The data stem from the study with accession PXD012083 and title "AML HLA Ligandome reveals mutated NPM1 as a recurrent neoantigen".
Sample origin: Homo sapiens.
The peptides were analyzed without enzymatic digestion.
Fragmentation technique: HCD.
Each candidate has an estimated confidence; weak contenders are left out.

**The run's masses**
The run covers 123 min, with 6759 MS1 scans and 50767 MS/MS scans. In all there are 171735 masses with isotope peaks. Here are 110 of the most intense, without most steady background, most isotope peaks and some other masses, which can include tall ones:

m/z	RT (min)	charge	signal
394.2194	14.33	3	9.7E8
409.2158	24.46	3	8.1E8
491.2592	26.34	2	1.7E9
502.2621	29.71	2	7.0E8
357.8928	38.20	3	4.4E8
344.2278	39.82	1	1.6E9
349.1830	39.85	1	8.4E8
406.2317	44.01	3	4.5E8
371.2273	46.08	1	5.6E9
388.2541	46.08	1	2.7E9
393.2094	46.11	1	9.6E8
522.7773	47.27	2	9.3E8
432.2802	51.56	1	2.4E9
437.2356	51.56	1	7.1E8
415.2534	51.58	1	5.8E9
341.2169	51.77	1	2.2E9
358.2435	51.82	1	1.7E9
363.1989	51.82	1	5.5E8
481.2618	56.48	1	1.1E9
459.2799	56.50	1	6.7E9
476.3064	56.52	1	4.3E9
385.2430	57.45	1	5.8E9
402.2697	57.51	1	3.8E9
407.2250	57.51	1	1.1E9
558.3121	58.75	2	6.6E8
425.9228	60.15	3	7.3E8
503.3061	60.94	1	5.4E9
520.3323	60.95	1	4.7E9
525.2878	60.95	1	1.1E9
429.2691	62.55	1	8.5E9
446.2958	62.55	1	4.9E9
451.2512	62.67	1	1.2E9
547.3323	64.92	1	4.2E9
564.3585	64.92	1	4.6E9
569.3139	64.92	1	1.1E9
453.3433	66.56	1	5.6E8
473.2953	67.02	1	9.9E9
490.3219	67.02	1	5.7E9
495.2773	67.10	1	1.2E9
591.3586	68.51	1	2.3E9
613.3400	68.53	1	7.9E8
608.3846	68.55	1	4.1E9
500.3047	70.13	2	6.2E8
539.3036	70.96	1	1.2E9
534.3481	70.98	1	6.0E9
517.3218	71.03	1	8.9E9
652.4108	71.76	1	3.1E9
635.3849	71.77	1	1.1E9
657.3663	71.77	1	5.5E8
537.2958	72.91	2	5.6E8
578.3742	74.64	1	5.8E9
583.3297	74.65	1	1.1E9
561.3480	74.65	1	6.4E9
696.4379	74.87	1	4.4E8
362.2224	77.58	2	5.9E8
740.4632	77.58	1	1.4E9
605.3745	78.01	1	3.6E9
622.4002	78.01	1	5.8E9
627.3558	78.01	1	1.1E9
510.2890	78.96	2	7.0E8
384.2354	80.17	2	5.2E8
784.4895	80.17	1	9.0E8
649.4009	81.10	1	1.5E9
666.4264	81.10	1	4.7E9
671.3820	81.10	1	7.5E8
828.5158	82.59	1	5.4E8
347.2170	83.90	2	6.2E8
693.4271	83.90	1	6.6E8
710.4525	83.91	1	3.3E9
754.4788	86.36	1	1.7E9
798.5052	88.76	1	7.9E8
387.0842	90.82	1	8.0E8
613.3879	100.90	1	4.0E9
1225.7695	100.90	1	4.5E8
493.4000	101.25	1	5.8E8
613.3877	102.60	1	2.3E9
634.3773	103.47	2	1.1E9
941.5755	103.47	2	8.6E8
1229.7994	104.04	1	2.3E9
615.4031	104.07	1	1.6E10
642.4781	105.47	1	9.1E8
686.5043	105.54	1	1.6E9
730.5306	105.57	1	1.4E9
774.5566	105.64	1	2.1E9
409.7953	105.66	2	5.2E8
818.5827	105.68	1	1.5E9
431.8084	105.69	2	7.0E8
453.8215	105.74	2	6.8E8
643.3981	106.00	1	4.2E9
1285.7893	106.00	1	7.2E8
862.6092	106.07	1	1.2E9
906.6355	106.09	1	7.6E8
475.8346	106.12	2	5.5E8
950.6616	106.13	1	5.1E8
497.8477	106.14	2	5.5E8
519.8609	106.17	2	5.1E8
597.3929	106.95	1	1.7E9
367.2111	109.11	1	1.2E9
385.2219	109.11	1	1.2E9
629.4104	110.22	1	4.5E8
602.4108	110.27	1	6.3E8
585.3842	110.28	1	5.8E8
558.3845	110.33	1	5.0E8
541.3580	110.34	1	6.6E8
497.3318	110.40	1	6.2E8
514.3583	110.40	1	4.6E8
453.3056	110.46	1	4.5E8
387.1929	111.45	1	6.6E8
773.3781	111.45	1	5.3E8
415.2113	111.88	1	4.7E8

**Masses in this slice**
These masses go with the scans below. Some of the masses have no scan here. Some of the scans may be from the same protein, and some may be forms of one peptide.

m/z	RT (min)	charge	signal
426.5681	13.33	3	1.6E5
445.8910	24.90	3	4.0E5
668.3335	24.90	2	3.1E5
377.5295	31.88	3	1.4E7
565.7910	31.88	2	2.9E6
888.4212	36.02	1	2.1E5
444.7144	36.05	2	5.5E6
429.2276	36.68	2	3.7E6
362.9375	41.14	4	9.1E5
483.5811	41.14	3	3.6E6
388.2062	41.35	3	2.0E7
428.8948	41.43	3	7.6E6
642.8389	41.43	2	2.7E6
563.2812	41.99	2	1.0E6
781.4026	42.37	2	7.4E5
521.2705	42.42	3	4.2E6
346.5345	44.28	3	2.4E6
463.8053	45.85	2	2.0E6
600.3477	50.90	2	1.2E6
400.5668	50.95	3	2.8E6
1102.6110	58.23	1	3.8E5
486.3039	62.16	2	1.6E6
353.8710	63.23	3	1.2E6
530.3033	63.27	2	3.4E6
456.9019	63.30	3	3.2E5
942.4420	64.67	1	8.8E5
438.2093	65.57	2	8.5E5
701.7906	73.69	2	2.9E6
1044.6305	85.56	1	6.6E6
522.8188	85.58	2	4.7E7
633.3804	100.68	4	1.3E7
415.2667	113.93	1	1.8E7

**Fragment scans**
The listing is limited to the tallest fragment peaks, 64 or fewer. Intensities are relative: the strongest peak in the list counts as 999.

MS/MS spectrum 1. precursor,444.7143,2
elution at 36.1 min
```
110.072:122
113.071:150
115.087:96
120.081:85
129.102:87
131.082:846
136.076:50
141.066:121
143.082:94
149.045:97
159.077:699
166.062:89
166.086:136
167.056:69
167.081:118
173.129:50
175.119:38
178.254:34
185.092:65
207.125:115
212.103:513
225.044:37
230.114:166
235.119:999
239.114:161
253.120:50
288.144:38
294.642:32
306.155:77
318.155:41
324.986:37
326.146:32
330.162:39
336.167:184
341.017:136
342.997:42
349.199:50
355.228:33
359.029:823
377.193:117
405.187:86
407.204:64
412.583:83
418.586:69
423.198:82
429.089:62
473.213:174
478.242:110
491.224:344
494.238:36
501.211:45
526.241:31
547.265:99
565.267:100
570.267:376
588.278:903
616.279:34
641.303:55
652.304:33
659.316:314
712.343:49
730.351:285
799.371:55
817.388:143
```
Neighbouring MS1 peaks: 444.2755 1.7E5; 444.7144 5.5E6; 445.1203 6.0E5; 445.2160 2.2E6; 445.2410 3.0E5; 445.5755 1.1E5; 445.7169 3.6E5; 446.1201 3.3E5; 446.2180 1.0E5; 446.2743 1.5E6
Peptide candidates:
* ASAAPHTSF (prob. 99%)
Source protein: Scm-like with four MBT domains protein 2 (SFMBT2, Q5VUG0)
Peak labels: imm. H 110.072, int. AA-CO 115.087, imm. F 120.081, a2 131.082, b2-H2O 141.066, int. AA 143.082, b2 159.077, y1 166.086, int. PH-CO 207.125, b3-H2O 212.103, b3 230.114, int. PH 235.119, int. HT 239.114, y2 253.120, y5^2+ 294.642, int. APH 306.155, int. PHT-H2O 318.155, int. HTS 326.146, y6^2+ 330.162, int. PHT 336.167, int. AAPH 377.193, int. APHT 407.204, int. PHTS 423.198, y4-H2O 473.213, y4 491.224, y5-H2O 570.267, y5 588.278, y6-H2O 641.303, y6 659.316, y7-H2O 712.343, y7 730.351, y8-H2O 799.371, y8 817.388

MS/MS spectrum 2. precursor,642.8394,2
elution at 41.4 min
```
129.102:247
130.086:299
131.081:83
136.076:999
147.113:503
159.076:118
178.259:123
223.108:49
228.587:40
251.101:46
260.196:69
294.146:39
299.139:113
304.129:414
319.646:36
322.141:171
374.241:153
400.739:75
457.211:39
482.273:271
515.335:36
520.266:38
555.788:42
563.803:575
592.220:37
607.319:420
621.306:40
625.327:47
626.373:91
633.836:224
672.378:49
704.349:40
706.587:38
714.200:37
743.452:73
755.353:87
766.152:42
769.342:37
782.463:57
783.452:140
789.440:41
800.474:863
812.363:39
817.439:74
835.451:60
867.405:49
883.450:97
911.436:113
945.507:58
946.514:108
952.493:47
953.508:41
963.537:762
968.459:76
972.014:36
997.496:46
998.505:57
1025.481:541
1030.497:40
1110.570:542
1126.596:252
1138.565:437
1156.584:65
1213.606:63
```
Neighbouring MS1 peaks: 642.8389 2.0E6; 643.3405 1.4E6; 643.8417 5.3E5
Peptide candidates:
* ASYYGGRGVGGIK (prob. 99%)
Source protein: Anthrax toxin receptor 1 (ANTXR1, Q9H6X2) (or a close relative)
Peak labels: y1-H2O 129.102, y1-NH3 130.086, a2 131.081, imm. Y 136.076, y1 147.113, b2 159.076, int. SY-CO 223.108, int. SY 251.101, y2 260.196, a3 294.146, b3-H2O 304.129, b3 322.141, y4 374.241, y9^2+ 400.739, y10^2+ 482.273, y11^2+ 563.803, y12^2+ 607.319, precursor-H2O^2+ 633.836, y8 743.452, b7 755.353, y9-NH3 783.452, y9 800.474, b8 812.363, b9 911.436, y10-NH3 946.514, y10 963.537, b10 968.459, b11 1025.481, a12 1110.570, y11 1126.596, b12 1138.565

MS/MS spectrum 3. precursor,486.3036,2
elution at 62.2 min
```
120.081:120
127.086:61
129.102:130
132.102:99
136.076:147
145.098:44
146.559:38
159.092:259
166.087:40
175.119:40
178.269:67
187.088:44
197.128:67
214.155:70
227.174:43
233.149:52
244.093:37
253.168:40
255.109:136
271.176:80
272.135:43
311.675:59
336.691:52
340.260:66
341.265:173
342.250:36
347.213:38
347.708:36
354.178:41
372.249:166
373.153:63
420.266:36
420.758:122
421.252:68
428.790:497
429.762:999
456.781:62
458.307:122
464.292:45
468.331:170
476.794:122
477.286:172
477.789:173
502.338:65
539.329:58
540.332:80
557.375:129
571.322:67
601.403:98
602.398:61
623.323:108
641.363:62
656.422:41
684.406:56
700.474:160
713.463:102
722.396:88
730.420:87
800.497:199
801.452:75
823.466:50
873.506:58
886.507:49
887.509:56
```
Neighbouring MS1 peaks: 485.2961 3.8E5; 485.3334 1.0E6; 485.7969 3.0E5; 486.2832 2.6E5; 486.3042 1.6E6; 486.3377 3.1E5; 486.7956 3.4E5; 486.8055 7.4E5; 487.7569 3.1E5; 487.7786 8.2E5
Peptide candidates:
* DRVVTLRL (prob. 99%)
Source protein: E3 ubiquitin-protein ligase RNF123 (RNF123, Q5XPI4)
Peak labels: y1 132.102, b2-NH3 255.109, y2-NH3 271.176, b2 272.135, b3-NH3 354.178, b7^2+ 420.758, y7^2+ 428.790, precursor-NH3^2+ 477.789, y4 502.338, b5 571.322, y5 601.403, b6 684.406, y6 700.474

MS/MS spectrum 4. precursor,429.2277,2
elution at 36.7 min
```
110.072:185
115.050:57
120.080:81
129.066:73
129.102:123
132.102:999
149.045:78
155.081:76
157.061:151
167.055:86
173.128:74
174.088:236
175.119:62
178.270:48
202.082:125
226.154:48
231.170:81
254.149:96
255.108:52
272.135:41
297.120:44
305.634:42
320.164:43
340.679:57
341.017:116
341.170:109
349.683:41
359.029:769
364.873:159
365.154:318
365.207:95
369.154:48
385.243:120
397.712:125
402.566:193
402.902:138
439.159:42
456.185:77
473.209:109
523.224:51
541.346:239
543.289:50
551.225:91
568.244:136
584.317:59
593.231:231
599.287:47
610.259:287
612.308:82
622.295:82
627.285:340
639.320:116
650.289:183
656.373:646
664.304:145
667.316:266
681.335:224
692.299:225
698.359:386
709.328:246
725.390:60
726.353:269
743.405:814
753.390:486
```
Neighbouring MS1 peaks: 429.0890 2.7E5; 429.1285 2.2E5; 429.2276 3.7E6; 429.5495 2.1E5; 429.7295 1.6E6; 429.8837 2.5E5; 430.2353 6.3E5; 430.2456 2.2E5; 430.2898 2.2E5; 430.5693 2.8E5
Peptide candidates:
* NSDRPGVL (prob. 99%)
Source protein: Coronin-7 (CORO7, P57737)
Peak labels: y1 132.102, int. PG 155.081, a2 174.088, b2 202.082, y2 231.170, int. PGV 254.149, int. DR 272.135, b6-NH3^2+ 305.634, y4 385.243, b4-NH3 456.185, b4 473.209, y5 541.346, a6 599.287, b6-NH3 610.259, b6 627.285, y6 656.373, a7 698.359, b7-NH3 709.328, y7-H2O 725.390, b7 726.353, y7 743.405

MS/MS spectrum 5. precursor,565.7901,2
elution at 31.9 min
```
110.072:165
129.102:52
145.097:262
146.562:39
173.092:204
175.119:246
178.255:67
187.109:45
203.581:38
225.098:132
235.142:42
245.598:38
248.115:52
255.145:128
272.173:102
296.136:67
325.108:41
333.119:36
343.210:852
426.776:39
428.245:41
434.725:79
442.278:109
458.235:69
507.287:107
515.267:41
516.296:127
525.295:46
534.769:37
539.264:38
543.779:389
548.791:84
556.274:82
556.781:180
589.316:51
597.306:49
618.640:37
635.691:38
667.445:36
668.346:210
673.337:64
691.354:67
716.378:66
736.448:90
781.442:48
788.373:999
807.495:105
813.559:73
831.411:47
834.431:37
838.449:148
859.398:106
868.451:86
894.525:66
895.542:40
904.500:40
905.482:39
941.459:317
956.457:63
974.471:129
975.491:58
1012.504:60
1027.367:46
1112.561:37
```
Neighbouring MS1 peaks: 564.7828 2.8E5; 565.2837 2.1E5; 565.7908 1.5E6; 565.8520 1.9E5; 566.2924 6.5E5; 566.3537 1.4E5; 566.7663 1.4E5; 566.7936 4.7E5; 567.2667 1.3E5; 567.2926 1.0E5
Peptide candidates:
* TACGLARDAPR (prob. 99%)
Source protein: Pancreatic progenitor cell differentiation and proliferation factor (PPDPF, Q9H3Y8)
Peak labels: a2 145.097, b2 173.092, y1 175.119, y2-NH3 255.145, y2 272.173, b4 333.119, y3 343.210, y8^2+ 428.245, y4 458.235, y10^2+ 515.267, precursor-H2O^2+ 556.781, y5-NH3 597.306, y6-NH3 668.346, b7 673.337, b8 788.373, y8-NH3 838.449, y9-NH3 941.459, b10 956.457, y10-NH3 1012.504

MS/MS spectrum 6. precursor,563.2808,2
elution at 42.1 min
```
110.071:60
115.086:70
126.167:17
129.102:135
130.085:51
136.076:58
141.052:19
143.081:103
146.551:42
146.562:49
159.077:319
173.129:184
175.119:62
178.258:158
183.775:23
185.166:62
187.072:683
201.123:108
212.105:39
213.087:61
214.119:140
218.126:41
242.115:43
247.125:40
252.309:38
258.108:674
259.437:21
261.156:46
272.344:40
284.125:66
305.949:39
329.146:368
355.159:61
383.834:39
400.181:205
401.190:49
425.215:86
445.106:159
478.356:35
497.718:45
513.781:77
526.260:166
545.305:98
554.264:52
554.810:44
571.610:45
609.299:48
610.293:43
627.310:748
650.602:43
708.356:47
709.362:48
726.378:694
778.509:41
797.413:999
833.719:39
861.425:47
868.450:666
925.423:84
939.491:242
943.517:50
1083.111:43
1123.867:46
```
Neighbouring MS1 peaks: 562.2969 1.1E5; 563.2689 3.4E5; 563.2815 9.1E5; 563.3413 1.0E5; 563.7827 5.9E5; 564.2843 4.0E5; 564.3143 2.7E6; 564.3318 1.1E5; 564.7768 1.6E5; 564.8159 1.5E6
Peptide candidates:
* DAAAAVTTSYR (prob. 99%)
Source protein: MAP6 domain-containing protein 1 (MAP6D1, Q9H9H5)
Peak labels: int. AA-CO 115.086, imm. Y 136.076, int. AA 143.081, a2 159.077, int. VT-CO 173.129, y1 175.119, b2 187.072, int. VT 201.123, int. AAA 214.119, b3 258.108, b4 329.146, b5 400.181, y3 425.215, y4 526.260, y5-H2O 609.299, y5 627.310, y6 726.378, y7 797.413, y8 868.450, y9 939.491

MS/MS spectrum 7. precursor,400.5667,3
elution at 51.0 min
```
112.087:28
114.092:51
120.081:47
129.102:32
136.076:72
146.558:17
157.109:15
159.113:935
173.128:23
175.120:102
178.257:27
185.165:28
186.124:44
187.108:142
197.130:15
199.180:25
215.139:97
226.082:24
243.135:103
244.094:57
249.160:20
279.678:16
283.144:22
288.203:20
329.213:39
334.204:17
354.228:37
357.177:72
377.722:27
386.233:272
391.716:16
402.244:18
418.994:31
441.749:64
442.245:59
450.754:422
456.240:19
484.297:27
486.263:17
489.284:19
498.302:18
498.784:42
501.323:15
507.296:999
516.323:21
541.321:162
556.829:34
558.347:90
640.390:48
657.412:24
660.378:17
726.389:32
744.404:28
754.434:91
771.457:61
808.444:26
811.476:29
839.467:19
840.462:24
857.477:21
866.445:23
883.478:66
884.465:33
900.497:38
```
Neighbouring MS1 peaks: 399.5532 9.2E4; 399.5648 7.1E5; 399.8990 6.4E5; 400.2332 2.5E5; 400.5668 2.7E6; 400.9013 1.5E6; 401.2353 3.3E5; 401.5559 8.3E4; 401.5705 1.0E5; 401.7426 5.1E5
Peptide candidates:
* SVIENVGGRLR (prob. 99%)
Source protein: Scm-like with four MBT domains protein 2 (SFMBT2, Q5VUG0)
Peak labels: imm. R-NH3 112.087, y1-H2O 157.109, a2 159.113, y1 175.120, b2 187.108, int. IE-CO 215.139, int. EN-H2O 226.082, int. IE 243.135, int. EN 244.094, y5^2+ 279.678, y2 288.203, y6^2+ 329.213, int. IEN 357.177, y7-NH3^2+ 377.722, y7^2+ 386.233, y8-H2O^2+ 441.749, y8-NH3^2+ 442.245, y8^2+ 450.754, y4-NH3 484.297, y9-NH3^2+ 498.784, y4 501.323, y9^2+ 507.296, y5-NH3 541.321, y10^2+ 556.829, y5 558.347, y6-NH3 640.390, y6 657.412, y7-NH3 754.434, y7 771.457, y8-NH3 883.478, y8 900.497

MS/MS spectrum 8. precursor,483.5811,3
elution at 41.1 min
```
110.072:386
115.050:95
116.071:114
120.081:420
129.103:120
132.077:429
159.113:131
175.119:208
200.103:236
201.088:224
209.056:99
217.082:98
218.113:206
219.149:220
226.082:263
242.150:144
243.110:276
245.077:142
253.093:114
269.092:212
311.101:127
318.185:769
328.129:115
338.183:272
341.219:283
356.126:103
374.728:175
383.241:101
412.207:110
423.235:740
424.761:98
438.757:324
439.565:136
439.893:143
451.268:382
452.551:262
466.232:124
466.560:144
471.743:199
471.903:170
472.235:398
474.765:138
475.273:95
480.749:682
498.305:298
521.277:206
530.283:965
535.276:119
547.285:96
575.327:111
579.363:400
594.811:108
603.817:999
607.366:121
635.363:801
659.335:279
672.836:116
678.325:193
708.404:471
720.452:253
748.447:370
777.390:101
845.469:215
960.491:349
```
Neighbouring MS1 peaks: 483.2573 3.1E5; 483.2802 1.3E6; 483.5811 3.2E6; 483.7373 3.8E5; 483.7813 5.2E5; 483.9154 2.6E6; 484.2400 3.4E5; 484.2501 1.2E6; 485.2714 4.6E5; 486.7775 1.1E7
Peptide candidates:
* NQFVDHEKIYR (prob. 99%)
Source protein: Isopentenyl-diphosphate Delta-isomerase 1 (IDI1, Q13907)
Peak labels: imm. H 110.072, imm. F 120.081, y1 175.119, b2-NH3 226.082, b2 243.110, int. DH 253.093, y2 338.183, y6^2+ 423.235, y3 451.268, y7-H2O^2+ 471.743, y7-NH3^2+ 472.235, y7^2+ 480.749, y8-H2O^2+ 521.277, y8^2+ 530.283, y4 579.363, y9-H2O^2+ 594.811, y9^2+ 603.817, y10-NH3^2+ 659.335, y5 708.404, y6 845.469, y7 960.491

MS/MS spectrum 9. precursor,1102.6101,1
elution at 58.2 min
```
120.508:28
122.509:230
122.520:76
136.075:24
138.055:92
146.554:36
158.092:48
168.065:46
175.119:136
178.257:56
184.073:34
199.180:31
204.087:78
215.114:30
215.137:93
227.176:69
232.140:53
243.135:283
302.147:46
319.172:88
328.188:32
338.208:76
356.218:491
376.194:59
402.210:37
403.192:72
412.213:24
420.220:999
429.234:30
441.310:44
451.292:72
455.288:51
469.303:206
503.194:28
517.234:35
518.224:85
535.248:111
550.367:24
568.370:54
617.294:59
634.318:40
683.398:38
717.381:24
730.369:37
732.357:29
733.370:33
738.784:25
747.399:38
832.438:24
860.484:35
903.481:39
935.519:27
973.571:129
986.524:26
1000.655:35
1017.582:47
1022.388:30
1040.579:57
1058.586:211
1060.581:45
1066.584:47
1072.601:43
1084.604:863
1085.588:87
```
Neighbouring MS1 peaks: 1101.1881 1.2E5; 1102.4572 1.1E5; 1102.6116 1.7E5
Peptide candidates:
* EIIIVDTSGR (prob. 99%)
Source protein: Signal recognition particle subunit SRP54 (SRP54, P61011)
Peak labels: y1 175.119, int. II-CO 199.180, a2 215.137, int. II 227.176, y2 232.140, b2 243.135, y3 319.172, int. IVD 328.188, b3 356.218, y4-H2O 402.210, y4 420.220, int. IVDT 429.234, a4 441.310, b4 469.303, y5-H2O 517.234, y5-NH3 518.224, y5 535.248, b5 568.370, y6-NH3 617.294, y6 634.318, b6 683.398, y7-NH3 730.369, y7 747.399, y8 860.484, y9 973.571, precursor-H2O 1084.604, precursor-NH3 1085.588

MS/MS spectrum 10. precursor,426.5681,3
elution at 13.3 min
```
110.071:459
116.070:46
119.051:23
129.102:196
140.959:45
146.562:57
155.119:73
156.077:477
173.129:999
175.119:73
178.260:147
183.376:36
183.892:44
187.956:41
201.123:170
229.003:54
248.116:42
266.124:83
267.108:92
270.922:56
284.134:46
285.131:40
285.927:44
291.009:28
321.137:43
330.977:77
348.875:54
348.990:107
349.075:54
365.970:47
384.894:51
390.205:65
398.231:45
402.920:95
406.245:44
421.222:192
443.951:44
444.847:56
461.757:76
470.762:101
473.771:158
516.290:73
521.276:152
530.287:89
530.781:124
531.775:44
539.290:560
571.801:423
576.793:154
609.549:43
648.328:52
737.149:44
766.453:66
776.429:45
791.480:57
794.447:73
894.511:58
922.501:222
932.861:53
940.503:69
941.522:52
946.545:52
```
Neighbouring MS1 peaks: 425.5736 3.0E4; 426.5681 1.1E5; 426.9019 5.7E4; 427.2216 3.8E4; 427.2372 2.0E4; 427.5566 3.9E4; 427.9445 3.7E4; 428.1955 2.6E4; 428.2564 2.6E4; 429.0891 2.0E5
Peptide candidates:
* TVMGLKRAHQH (prob. 99%)
Source protein: Peroxisomal membrane protein PMP34 (SLC25A17, O43808)
Peak labels: imm. H 110.071, y1 156.077, a2 173.129, b2 201.123, y2-H2O 266.124, y2-NH3 267.108, y2 284.134, y8^2+ 473.771, y9-NH3^2+ 530.781, y9^2+ 539.290, y5 648.328, y6 776.429

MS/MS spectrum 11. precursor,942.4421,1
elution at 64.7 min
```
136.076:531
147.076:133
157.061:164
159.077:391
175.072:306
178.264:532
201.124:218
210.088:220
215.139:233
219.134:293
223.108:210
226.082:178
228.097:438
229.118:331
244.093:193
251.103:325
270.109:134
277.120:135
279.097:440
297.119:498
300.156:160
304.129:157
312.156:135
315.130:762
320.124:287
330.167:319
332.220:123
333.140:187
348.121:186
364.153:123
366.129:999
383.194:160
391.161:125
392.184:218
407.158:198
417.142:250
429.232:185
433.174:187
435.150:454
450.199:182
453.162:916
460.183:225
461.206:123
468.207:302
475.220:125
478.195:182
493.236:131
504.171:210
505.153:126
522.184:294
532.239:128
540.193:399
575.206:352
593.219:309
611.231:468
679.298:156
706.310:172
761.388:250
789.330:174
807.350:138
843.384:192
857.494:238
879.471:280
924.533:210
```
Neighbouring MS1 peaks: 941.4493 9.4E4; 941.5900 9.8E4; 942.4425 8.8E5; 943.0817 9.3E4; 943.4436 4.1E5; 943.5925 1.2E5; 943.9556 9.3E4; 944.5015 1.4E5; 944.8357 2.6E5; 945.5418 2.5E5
Peptide candidates:
* ASSSYDLTV (prob. 90%)
Source protein: Coronin-7 (CORO7, P57737)
Peak labels: imm. Y 136.076, b2 159.077, y2-H2O 201.124, y2 219.134, int. DLT-H2O 312.156, b4-H2O 315.130, int. DLT 330.167, y3 332.220, b4 333.140, int. SYD-H2O 348.121, int. SYD 366.129, int. YDL 392.184, y4-H2O 429.232, int. SSYD 453.162, b5-H2O 478.195, b6-H2O 593.219, b6 611.231, b7-H2O 706.310, b8-H2O 807.350

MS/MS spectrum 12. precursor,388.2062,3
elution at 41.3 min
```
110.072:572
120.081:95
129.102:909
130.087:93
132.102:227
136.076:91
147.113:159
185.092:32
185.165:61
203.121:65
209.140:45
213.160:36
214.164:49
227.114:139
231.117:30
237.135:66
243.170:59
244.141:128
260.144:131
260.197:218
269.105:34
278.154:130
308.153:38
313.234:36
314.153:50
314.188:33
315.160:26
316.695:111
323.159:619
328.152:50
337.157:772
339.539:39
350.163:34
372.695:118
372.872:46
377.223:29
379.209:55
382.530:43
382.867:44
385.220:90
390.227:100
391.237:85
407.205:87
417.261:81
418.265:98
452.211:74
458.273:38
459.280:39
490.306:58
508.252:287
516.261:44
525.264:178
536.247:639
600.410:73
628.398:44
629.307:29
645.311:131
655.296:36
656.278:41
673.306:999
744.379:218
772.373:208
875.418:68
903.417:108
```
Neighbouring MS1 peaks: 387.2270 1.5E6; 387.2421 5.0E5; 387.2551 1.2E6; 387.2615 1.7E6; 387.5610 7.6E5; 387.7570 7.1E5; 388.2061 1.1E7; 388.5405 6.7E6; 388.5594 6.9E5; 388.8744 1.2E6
Peptide candidates:
* SRYEHVMKL (prob. 99%)
Source protein: Procollagen galactosyltransferase 1 (COLGALT1, Q8NBJ5)
Peak labels: imm. H 110.072, y1 132.102, imm. Y 136.076, int. VM-CO 203.121, int. HV-CO 209.140, b2-NH3 227.114, int. VM 231.117, int. HV 237.135, y2-NH3 243.170, b2 244.141, int. MK 260.144, y2 260.197, y5^2+ 314.188, b5-H2O^2+ 328.152, b5^2+ 337.157, a3 379.209, precursor-NH3^3+ 382.530, precursor-NH3^3+ M+1 382.867, y3 391.237, b3 407.205, b7^2+ 452.211, y4 490.306, a4 508.252, b8^2+ 516.261, b4 536.247, a5 645.311, b5-H2O 655.296, b5-NH3 656.278, b5 673.306, a6 744.379, b6 772.373, a7 875.418, b7 903.417

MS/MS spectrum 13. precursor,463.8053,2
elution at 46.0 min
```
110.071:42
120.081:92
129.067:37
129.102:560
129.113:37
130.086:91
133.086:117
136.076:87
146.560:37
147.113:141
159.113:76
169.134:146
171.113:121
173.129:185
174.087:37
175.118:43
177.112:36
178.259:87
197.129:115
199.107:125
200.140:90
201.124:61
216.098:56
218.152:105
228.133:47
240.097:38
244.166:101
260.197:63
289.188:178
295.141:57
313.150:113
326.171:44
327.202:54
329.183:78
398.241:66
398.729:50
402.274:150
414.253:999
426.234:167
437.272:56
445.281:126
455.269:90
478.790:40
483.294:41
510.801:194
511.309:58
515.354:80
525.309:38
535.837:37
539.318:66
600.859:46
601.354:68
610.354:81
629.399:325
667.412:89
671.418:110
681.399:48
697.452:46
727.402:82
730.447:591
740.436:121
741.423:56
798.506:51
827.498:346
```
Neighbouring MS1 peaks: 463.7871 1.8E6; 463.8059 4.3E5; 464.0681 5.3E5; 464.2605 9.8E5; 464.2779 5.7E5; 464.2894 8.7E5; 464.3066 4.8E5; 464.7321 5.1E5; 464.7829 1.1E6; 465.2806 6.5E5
Peptide candidates:
* KTGPVLAKL (prob. 85%)
Source protein: Bridging integrator 3 (BIN3, Q9NQY0)
Peak labels: y2 260.197, b5 483.294, b7 667.412, y7 697.452, y8 798.506

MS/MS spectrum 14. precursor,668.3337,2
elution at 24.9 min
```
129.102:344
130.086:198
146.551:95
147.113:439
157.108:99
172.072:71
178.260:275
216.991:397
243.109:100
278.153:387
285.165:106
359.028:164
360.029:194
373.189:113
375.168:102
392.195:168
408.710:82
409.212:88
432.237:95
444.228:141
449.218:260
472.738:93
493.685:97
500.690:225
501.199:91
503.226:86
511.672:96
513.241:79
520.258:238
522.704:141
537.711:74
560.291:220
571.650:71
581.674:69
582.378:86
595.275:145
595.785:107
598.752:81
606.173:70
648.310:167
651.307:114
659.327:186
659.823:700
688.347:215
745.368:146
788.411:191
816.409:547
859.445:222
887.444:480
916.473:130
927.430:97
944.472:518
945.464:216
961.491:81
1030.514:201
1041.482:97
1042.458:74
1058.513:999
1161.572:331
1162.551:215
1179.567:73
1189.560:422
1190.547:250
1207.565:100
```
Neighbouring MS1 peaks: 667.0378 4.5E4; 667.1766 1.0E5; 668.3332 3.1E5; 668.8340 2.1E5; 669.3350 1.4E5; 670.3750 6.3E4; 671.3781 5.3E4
Peptide candidates:
* RQFQQGAAGNMK (prob. 99%)
Source protein: Signal recognition particle subunit SRP54 (SRP54, P61011)
Peak labels: y1-H2O 129.102, y1-NH3 130.086, y1 147.113, int. GN 172.072, int. AGN 243.109, y2 278.153, b2 285.165, b6^2+ 373.189, y3-NH3 375.168, y3 392.195, b7^2+ 408.710, b3 432.237, b8^2+ 444.228, y4 449.218, b9^2+ 472.738, y5-NH3 503.226, y5 520.258, b4 560.291, b11^2+ 595.275, y7 648.310, precursor-H2O^2+ 659.327, precursor-NH3^2+ 659.823, b5 688.347, b6 745.368, a7 788.411, b7 816.409, b8 887.444, a9 916.473, b9-NH3 927.430, b9 944.472, a10 1030.514, b10-NH3 1041.482, b10 1058.513, y11-NH3 1162.551, y11 1179.567, b11 1189.560

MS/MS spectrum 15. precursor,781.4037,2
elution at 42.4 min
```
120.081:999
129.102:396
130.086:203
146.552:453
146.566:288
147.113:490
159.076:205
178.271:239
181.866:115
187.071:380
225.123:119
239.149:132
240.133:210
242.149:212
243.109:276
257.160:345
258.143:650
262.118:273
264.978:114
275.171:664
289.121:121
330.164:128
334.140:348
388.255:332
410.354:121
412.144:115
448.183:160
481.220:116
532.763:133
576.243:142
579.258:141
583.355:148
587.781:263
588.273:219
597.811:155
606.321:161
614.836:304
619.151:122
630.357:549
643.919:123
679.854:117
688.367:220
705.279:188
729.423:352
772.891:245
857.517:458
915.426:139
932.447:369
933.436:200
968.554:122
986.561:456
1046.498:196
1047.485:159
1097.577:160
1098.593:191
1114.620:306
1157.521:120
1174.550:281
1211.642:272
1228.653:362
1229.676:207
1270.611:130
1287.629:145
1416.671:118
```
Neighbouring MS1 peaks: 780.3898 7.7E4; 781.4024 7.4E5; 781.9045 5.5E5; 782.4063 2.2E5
Peptide candidates:
* DAFNQEKVNQIQK (prob. 99%)
Source protein: Bridging integrator 3 (BIN3, Q9NQY0)
Peak labels: imm. F 120.081, y1-H2O 129.102, y1-NH3 130.086, y1 147.113, a2 159.076, b2 187.071, int. QI 242.149, int. NQ 243.109, y2-H2O 257.160, y2-NH3 258.143, int. FN 262.118, y2 275.171, b3 334.140, y3 388.255, b4 448.183, b5 576.243, b10-NH3^2+ 579.258, b10^2+ 587.781, y10-NH3^2+ 606.321, y10^2+ 614.836, y5 630.357, y11-NH3^2+ 679.854, y11^2+ 688.367, b6 705.279, y6 729.423, precursor-NH3^2+ 772.891, y7 857.517, b8-NH3 915.426, b8 932.447, y8-H2O 968.554, y8 986.561, b9 1046.498, y9 1114.620, b10-NH3 1157.521, b10 1174.550, y10-NH3 1211.642, y10 1228.653, b11-NH3 1270.611, b11 1287.629

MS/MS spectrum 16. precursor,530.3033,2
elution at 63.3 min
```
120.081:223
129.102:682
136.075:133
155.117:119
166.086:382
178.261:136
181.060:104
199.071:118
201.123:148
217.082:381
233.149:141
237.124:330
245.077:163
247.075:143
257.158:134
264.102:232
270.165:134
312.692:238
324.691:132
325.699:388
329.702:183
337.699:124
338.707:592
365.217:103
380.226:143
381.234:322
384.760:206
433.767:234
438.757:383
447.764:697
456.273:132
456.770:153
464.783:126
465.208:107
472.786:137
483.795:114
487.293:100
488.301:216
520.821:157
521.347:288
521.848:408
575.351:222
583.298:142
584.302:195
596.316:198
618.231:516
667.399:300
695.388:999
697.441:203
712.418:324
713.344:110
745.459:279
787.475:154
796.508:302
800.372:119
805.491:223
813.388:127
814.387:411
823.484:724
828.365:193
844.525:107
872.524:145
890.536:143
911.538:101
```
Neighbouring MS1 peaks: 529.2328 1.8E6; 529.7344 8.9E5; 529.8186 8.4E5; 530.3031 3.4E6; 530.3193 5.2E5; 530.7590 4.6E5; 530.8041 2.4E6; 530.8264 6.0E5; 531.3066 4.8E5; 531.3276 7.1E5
Peptide candidates:
* YRYLVKAF (prob. 90%)
Source protein: Protein FMC1 homolog (FMC1, Q96HJ9)
Peak labels: imm. F 120.081, imm. Y 136.075, y1 166.086, y2 237.124, y3 365.217, b7-H2O^2+ 438.757, b7^2+ 447.764, b4 596.316, b5 695.388, b6 823.484

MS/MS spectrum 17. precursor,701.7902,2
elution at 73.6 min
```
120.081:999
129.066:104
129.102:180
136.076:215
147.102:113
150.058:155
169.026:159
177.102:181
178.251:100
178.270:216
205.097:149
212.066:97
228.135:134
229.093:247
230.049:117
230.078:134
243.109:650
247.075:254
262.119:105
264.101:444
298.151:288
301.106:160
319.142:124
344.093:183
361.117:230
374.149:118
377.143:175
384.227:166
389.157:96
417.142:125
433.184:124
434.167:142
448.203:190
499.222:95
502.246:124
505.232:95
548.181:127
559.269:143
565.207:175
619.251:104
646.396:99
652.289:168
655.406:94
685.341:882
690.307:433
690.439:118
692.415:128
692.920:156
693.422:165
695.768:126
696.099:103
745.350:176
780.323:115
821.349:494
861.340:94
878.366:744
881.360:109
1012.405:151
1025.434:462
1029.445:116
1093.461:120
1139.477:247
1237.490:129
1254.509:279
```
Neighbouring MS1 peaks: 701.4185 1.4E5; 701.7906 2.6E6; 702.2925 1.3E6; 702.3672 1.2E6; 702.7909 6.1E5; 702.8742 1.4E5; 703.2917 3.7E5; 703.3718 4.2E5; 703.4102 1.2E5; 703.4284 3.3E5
Peptide candidates:
* AGNMKGMMGFNNM (prob. 99%)
Source protein: Signal recognition particle subunit SRP54 (SRP54, P61011)
Peak labels: imm. F 120.081, b2 129.066, y1 150.058, int. GF-CO 177.102, int. GF 205.097, int. NN 229.093, b3 243.109, y2-NH3 247.075, int. FN 262.119, y2 264.101, int. GFN 319.142, y3-NH3 361.117, b4 374.149, int. GFNN 433.184, int. MKGM 448.203, b5 502.246, b6 559.269, y5-NH3 565.207, b7 690.307, b8 821.349, b9-NH3 861.340, b9 878.366, y9-NH3 1012.405, b10 1025.434, y9 1029.445, b11 1139.477

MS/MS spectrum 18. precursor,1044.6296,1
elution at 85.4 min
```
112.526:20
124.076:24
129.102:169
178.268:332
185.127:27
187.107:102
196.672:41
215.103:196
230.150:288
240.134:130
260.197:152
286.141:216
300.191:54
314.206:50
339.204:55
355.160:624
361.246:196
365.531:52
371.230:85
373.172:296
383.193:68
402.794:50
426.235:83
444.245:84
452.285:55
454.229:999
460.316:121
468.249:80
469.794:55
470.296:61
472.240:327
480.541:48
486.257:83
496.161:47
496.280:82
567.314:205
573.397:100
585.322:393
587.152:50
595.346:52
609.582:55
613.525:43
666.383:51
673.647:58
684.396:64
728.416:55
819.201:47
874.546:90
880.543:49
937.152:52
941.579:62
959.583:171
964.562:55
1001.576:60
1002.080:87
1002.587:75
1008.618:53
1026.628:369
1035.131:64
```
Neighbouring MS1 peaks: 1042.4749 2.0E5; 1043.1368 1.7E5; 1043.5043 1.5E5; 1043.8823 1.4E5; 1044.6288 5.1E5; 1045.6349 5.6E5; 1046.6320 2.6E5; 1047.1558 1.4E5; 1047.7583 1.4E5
Peptide candidates:
* DVASVIVTKL (prob. 99%)
Source protein: Signal recognition particle subunit SRP54 (SRP54, P61011)
Peak labels: a2 187.107, b2 215.103, int. TK 230.150, y2 260.197, b3 286.141, int. SVI 300.191, int. IVT 314.206, y3 361.246, int. ASVI 371.230, b4 373.172, a5 444.245, b5-H2O 454.229, y4 460.316, b5 472.240, b6-H2O 567.314, y5 573.397, b6 585.322, b7-H2O 666.383, b7 684.396, precursor-H2O 1026.628

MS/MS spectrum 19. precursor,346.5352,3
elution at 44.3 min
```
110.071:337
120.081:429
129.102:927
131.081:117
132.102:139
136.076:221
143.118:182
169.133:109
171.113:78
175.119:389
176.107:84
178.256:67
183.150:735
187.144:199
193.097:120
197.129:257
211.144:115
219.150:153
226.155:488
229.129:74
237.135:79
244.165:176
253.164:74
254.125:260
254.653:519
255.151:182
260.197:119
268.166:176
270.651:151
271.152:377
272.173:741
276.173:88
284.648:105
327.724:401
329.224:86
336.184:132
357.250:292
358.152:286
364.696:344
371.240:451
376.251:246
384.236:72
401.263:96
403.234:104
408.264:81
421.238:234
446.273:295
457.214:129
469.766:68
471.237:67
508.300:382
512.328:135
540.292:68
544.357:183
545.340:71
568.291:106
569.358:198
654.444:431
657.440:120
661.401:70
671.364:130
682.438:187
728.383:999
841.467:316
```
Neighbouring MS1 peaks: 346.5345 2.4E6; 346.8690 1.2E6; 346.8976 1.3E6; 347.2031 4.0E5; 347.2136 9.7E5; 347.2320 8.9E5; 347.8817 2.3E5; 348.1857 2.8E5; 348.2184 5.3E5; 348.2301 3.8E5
Peptide candidates:
* VPIGYHVPR (prob. 99%)
Source protein: Coronin-7 (CORO7, P57737)
Peak labels: imm. H 110.071, imm. Y 136.076, a2 169.133, y1 175.119, b2 197.129, y4^2+ 254.653, int. PIG 268.166, y2 272.173, y5^2+ 336.184, int. GYH 358.152, y6^2+ 364.696, y3 371.240, y7^2+ 421.238, y8^2+ 469.766, int. IGYH 471.237, y4 508.300, int. PIGYH 568.291, y5 671.364, y6 728.383, y7 841.467

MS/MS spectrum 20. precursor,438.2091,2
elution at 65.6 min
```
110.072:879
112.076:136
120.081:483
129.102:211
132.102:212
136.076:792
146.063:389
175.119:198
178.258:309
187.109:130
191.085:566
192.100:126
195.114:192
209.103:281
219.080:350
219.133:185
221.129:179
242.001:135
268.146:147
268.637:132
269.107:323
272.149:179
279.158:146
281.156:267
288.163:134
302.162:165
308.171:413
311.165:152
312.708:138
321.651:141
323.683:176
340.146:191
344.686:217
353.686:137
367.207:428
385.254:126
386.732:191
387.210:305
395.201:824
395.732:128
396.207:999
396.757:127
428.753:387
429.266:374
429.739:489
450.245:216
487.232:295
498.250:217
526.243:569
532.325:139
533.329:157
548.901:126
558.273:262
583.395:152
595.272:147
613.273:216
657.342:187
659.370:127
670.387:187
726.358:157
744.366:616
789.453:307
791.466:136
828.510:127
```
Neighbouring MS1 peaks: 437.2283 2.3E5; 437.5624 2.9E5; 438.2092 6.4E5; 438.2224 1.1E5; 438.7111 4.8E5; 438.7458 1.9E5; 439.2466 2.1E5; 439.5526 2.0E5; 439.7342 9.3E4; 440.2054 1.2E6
Peptide candidates:
* MSVAHMSL (prob. 99%)
Source protein: Inactive rhomboid protein 2 (RHBDF2, Q6PJF5)
Peak labels: imm. H 110.072, y1 132.102, a2 191.085, b2 219.080, y2 219.133, int. VAH 308.171, int. AHM 340.146, int. SVAH 395.201, y4 487.232, a5 498.250, b5 526.243, y5 558.273, y6 657.342, y7-H2O 726.358, y7 744.366

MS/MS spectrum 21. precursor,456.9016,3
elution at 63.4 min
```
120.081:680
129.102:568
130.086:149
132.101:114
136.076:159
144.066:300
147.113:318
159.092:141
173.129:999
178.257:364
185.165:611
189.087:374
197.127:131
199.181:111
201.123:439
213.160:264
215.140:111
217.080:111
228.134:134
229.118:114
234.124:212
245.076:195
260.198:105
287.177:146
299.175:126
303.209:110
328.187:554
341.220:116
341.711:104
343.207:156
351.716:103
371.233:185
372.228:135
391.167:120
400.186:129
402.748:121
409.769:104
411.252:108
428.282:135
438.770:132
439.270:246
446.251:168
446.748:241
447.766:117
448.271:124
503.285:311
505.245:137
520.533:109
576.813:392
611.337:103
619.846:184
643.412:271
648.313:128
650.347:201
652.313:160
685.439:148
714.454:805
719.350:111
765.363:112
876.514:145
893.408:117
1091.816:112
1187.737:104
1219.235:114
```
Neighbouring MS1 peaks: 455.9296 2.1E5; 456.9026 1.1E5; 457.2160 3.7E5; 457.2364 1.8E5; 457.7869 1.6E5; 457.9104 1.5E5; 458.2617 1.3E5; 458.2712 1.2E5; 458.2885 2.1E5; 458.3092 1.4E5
Peptide candidates:
* DTFRAGAFDQLK (prob. 98%)
Source protein: Signal recognition particle subunit SRP54 (SRP54, P61011)
Peak labels: imm. F 120.081, y1-H2O 129.102, y1-NH3 130.086, y1 147.113, a2 189.087, b2 217.080, y2 260.198, y3-NH3 371.233, y4 503.285, y10^2+ 576.813, b6 648.313, y5 650.347, b7 719.350

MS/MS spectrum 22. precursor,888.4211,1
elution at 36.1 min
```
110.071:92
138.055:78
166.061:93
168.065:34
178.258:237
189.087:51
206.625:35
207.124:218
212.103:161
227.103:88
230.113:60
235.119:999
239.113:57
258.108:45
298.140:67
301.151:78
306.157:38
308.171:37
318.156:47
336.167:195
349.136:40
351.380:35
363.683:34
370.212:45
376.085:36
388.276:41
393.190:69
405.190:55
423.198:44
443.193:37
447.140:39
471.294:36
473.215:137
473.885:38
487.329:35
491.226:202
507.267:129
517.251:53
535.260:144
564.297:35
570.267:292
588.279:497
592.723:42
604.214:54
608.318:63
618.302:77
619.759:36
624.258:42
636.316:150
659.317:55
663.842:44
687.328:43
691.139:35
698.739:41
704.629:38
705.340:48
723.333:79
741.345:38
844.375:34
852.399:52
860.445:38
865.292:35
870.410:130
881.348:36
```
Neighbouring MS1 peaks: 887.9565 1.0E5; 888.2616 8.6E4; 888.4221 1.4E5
Same neutral mass as scan 1, at another charge and at about the same time. Shared peaks include that scan's b3, y4, y5 and y6.
Peptide candidates:
* ASAAPHTSF (prob. 99%)
Source protein: Scm-like with four MBT domains protein 2 (SFMBT2, Q5VUG0)
Peak labels: imm. H 110.071, b3 230.113, b4 301.151, int. APH 306.157, int. PHT-H2O 318.156, int. PHT 336.167, int. PHTS 423.198, y4-H2O 473.215, y4 491.226, a6 507.267, b6-H2O 517.251, b6 535.260, y5-H2O 570.267, y5 588.279, a7 608.318, b7-H2O 618.302, b7 636.316, y6 659.317, b8-H2O 705.340, b8 723.333, precursor-H2O 870.410

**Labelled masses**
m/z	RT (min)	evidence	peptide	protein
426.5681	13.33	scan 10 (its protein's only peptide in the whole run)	TVMGLKRAHQH	SLC25A17 (rests on one peptide)
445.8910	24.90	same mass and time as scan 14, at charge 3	RQFQQGAAGNMK	SRP54
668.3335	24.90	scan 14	RQFQQGAAGNMK	SRP54
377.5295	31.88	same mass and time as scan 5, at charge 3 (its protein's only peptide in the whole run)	TACGLARDAPR	PPDPF (rests on one peptide)
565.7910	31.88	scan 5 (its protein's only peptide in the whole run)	TACGLARDAPR	PPDPF (rests on one peptide)
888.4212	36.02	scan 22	ASAAPHTSF	SFMBT2
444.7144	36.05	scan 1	ASAAPHTSF	SFMBT2
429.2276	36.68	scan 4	NSDRPGVL	CORO7
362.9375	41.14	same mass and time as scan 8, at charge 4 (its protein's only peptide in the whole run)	NQFVDHEKIYR	IDI1 (rests on one peptide)
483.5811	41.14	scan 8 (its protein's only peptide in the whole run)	NQFVDHEKIYR	IDI1 (rests on one peptide)
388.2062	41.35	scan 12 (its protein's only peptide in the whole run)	SRYEHVMKL	COLGALT1 (rests on one peptide)
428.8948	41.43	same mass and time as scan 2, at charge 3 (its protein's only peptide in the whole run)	ASYYGGRGVGGIK	ANTXR1 (or a close relative) (rests on one peptide)
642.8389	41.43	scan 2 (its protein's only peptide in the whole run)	ASYYGGRGVGGIK	ANTXR1 (or a close relative) (rests on one peptide)
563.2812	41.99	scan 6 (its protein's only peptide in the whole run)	DAAAAVTTSYR	MAP6D1 (rests on one peptide)
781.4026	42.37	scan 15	DAFNQEKVNQIQK	BIN3
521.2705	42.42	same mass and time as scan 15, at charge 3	DAFNQEKVNQIQK	BIN3
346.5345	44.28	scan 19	VPIGYHVPR	CORO7
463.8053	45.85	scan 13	KTGPVLAKL	BIN3
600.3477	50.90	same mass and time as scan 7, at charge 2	SVIENVGGRLR	SFMBT2
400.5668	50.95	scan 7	SVIENVGGRLR	SFMBT2
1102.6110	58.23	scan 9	EIIIVDTSGR	SRP54
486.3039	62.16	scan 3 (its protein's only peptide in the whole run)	DRVVTLRL	RNF123 (rests on one peptide)
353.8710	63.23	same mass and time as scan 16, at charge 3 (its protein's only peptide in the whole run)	YRYLVKAF	FMC1 (rests on one peptide)
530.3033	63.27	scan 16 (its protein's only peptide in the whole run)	YRYLVKAF	FMC1 (rests on one peptide)
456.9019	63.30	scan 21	DTFRAGAFDQLK	SRP54
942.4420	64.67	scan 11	ASSSYDLTV	CORO7
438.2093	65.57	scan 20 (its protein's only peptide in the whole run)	MSVAHMSL	RHBDF2 (rests on one peptide)
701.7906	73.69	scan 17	AGNMKGMMGFNNM	SRP54
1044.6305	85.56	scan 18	DVASVIVTKL	SRP54
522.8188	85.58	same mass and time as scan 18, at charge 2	DVASVIVTKL	SRP54
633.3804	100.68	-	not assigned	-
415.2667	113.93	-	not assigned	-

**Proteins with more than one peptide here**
- Scans 1, 7 and 22: 2 peptides of Scm-like with four MBT domains protein 2 (SFMBT2, Q5VUG0). These scans cover residues 55-63 and 207-217 of its 894 residues.
- Scans 4, 11 and 19: 3 peptides of Coronin-7 (CORO7, P57737). These scans cover residues 48-55, 339-347 and 611-619 of its 925 residues.
- Scans 9, 14, 17, 18 and 21: 5 peptides of Signal recognition particle subunit SRP54 (SRP54, P61011). These scans cover residues 138-149, 185-194, 241-250 and 485-504 of its 504 residues.
- Scans 13 and 15: 2 peptides of Bridging integrator 3 (BIN3, Q9NQY0). These scans cover residues 93-105 and 150-158 of its 253 residues.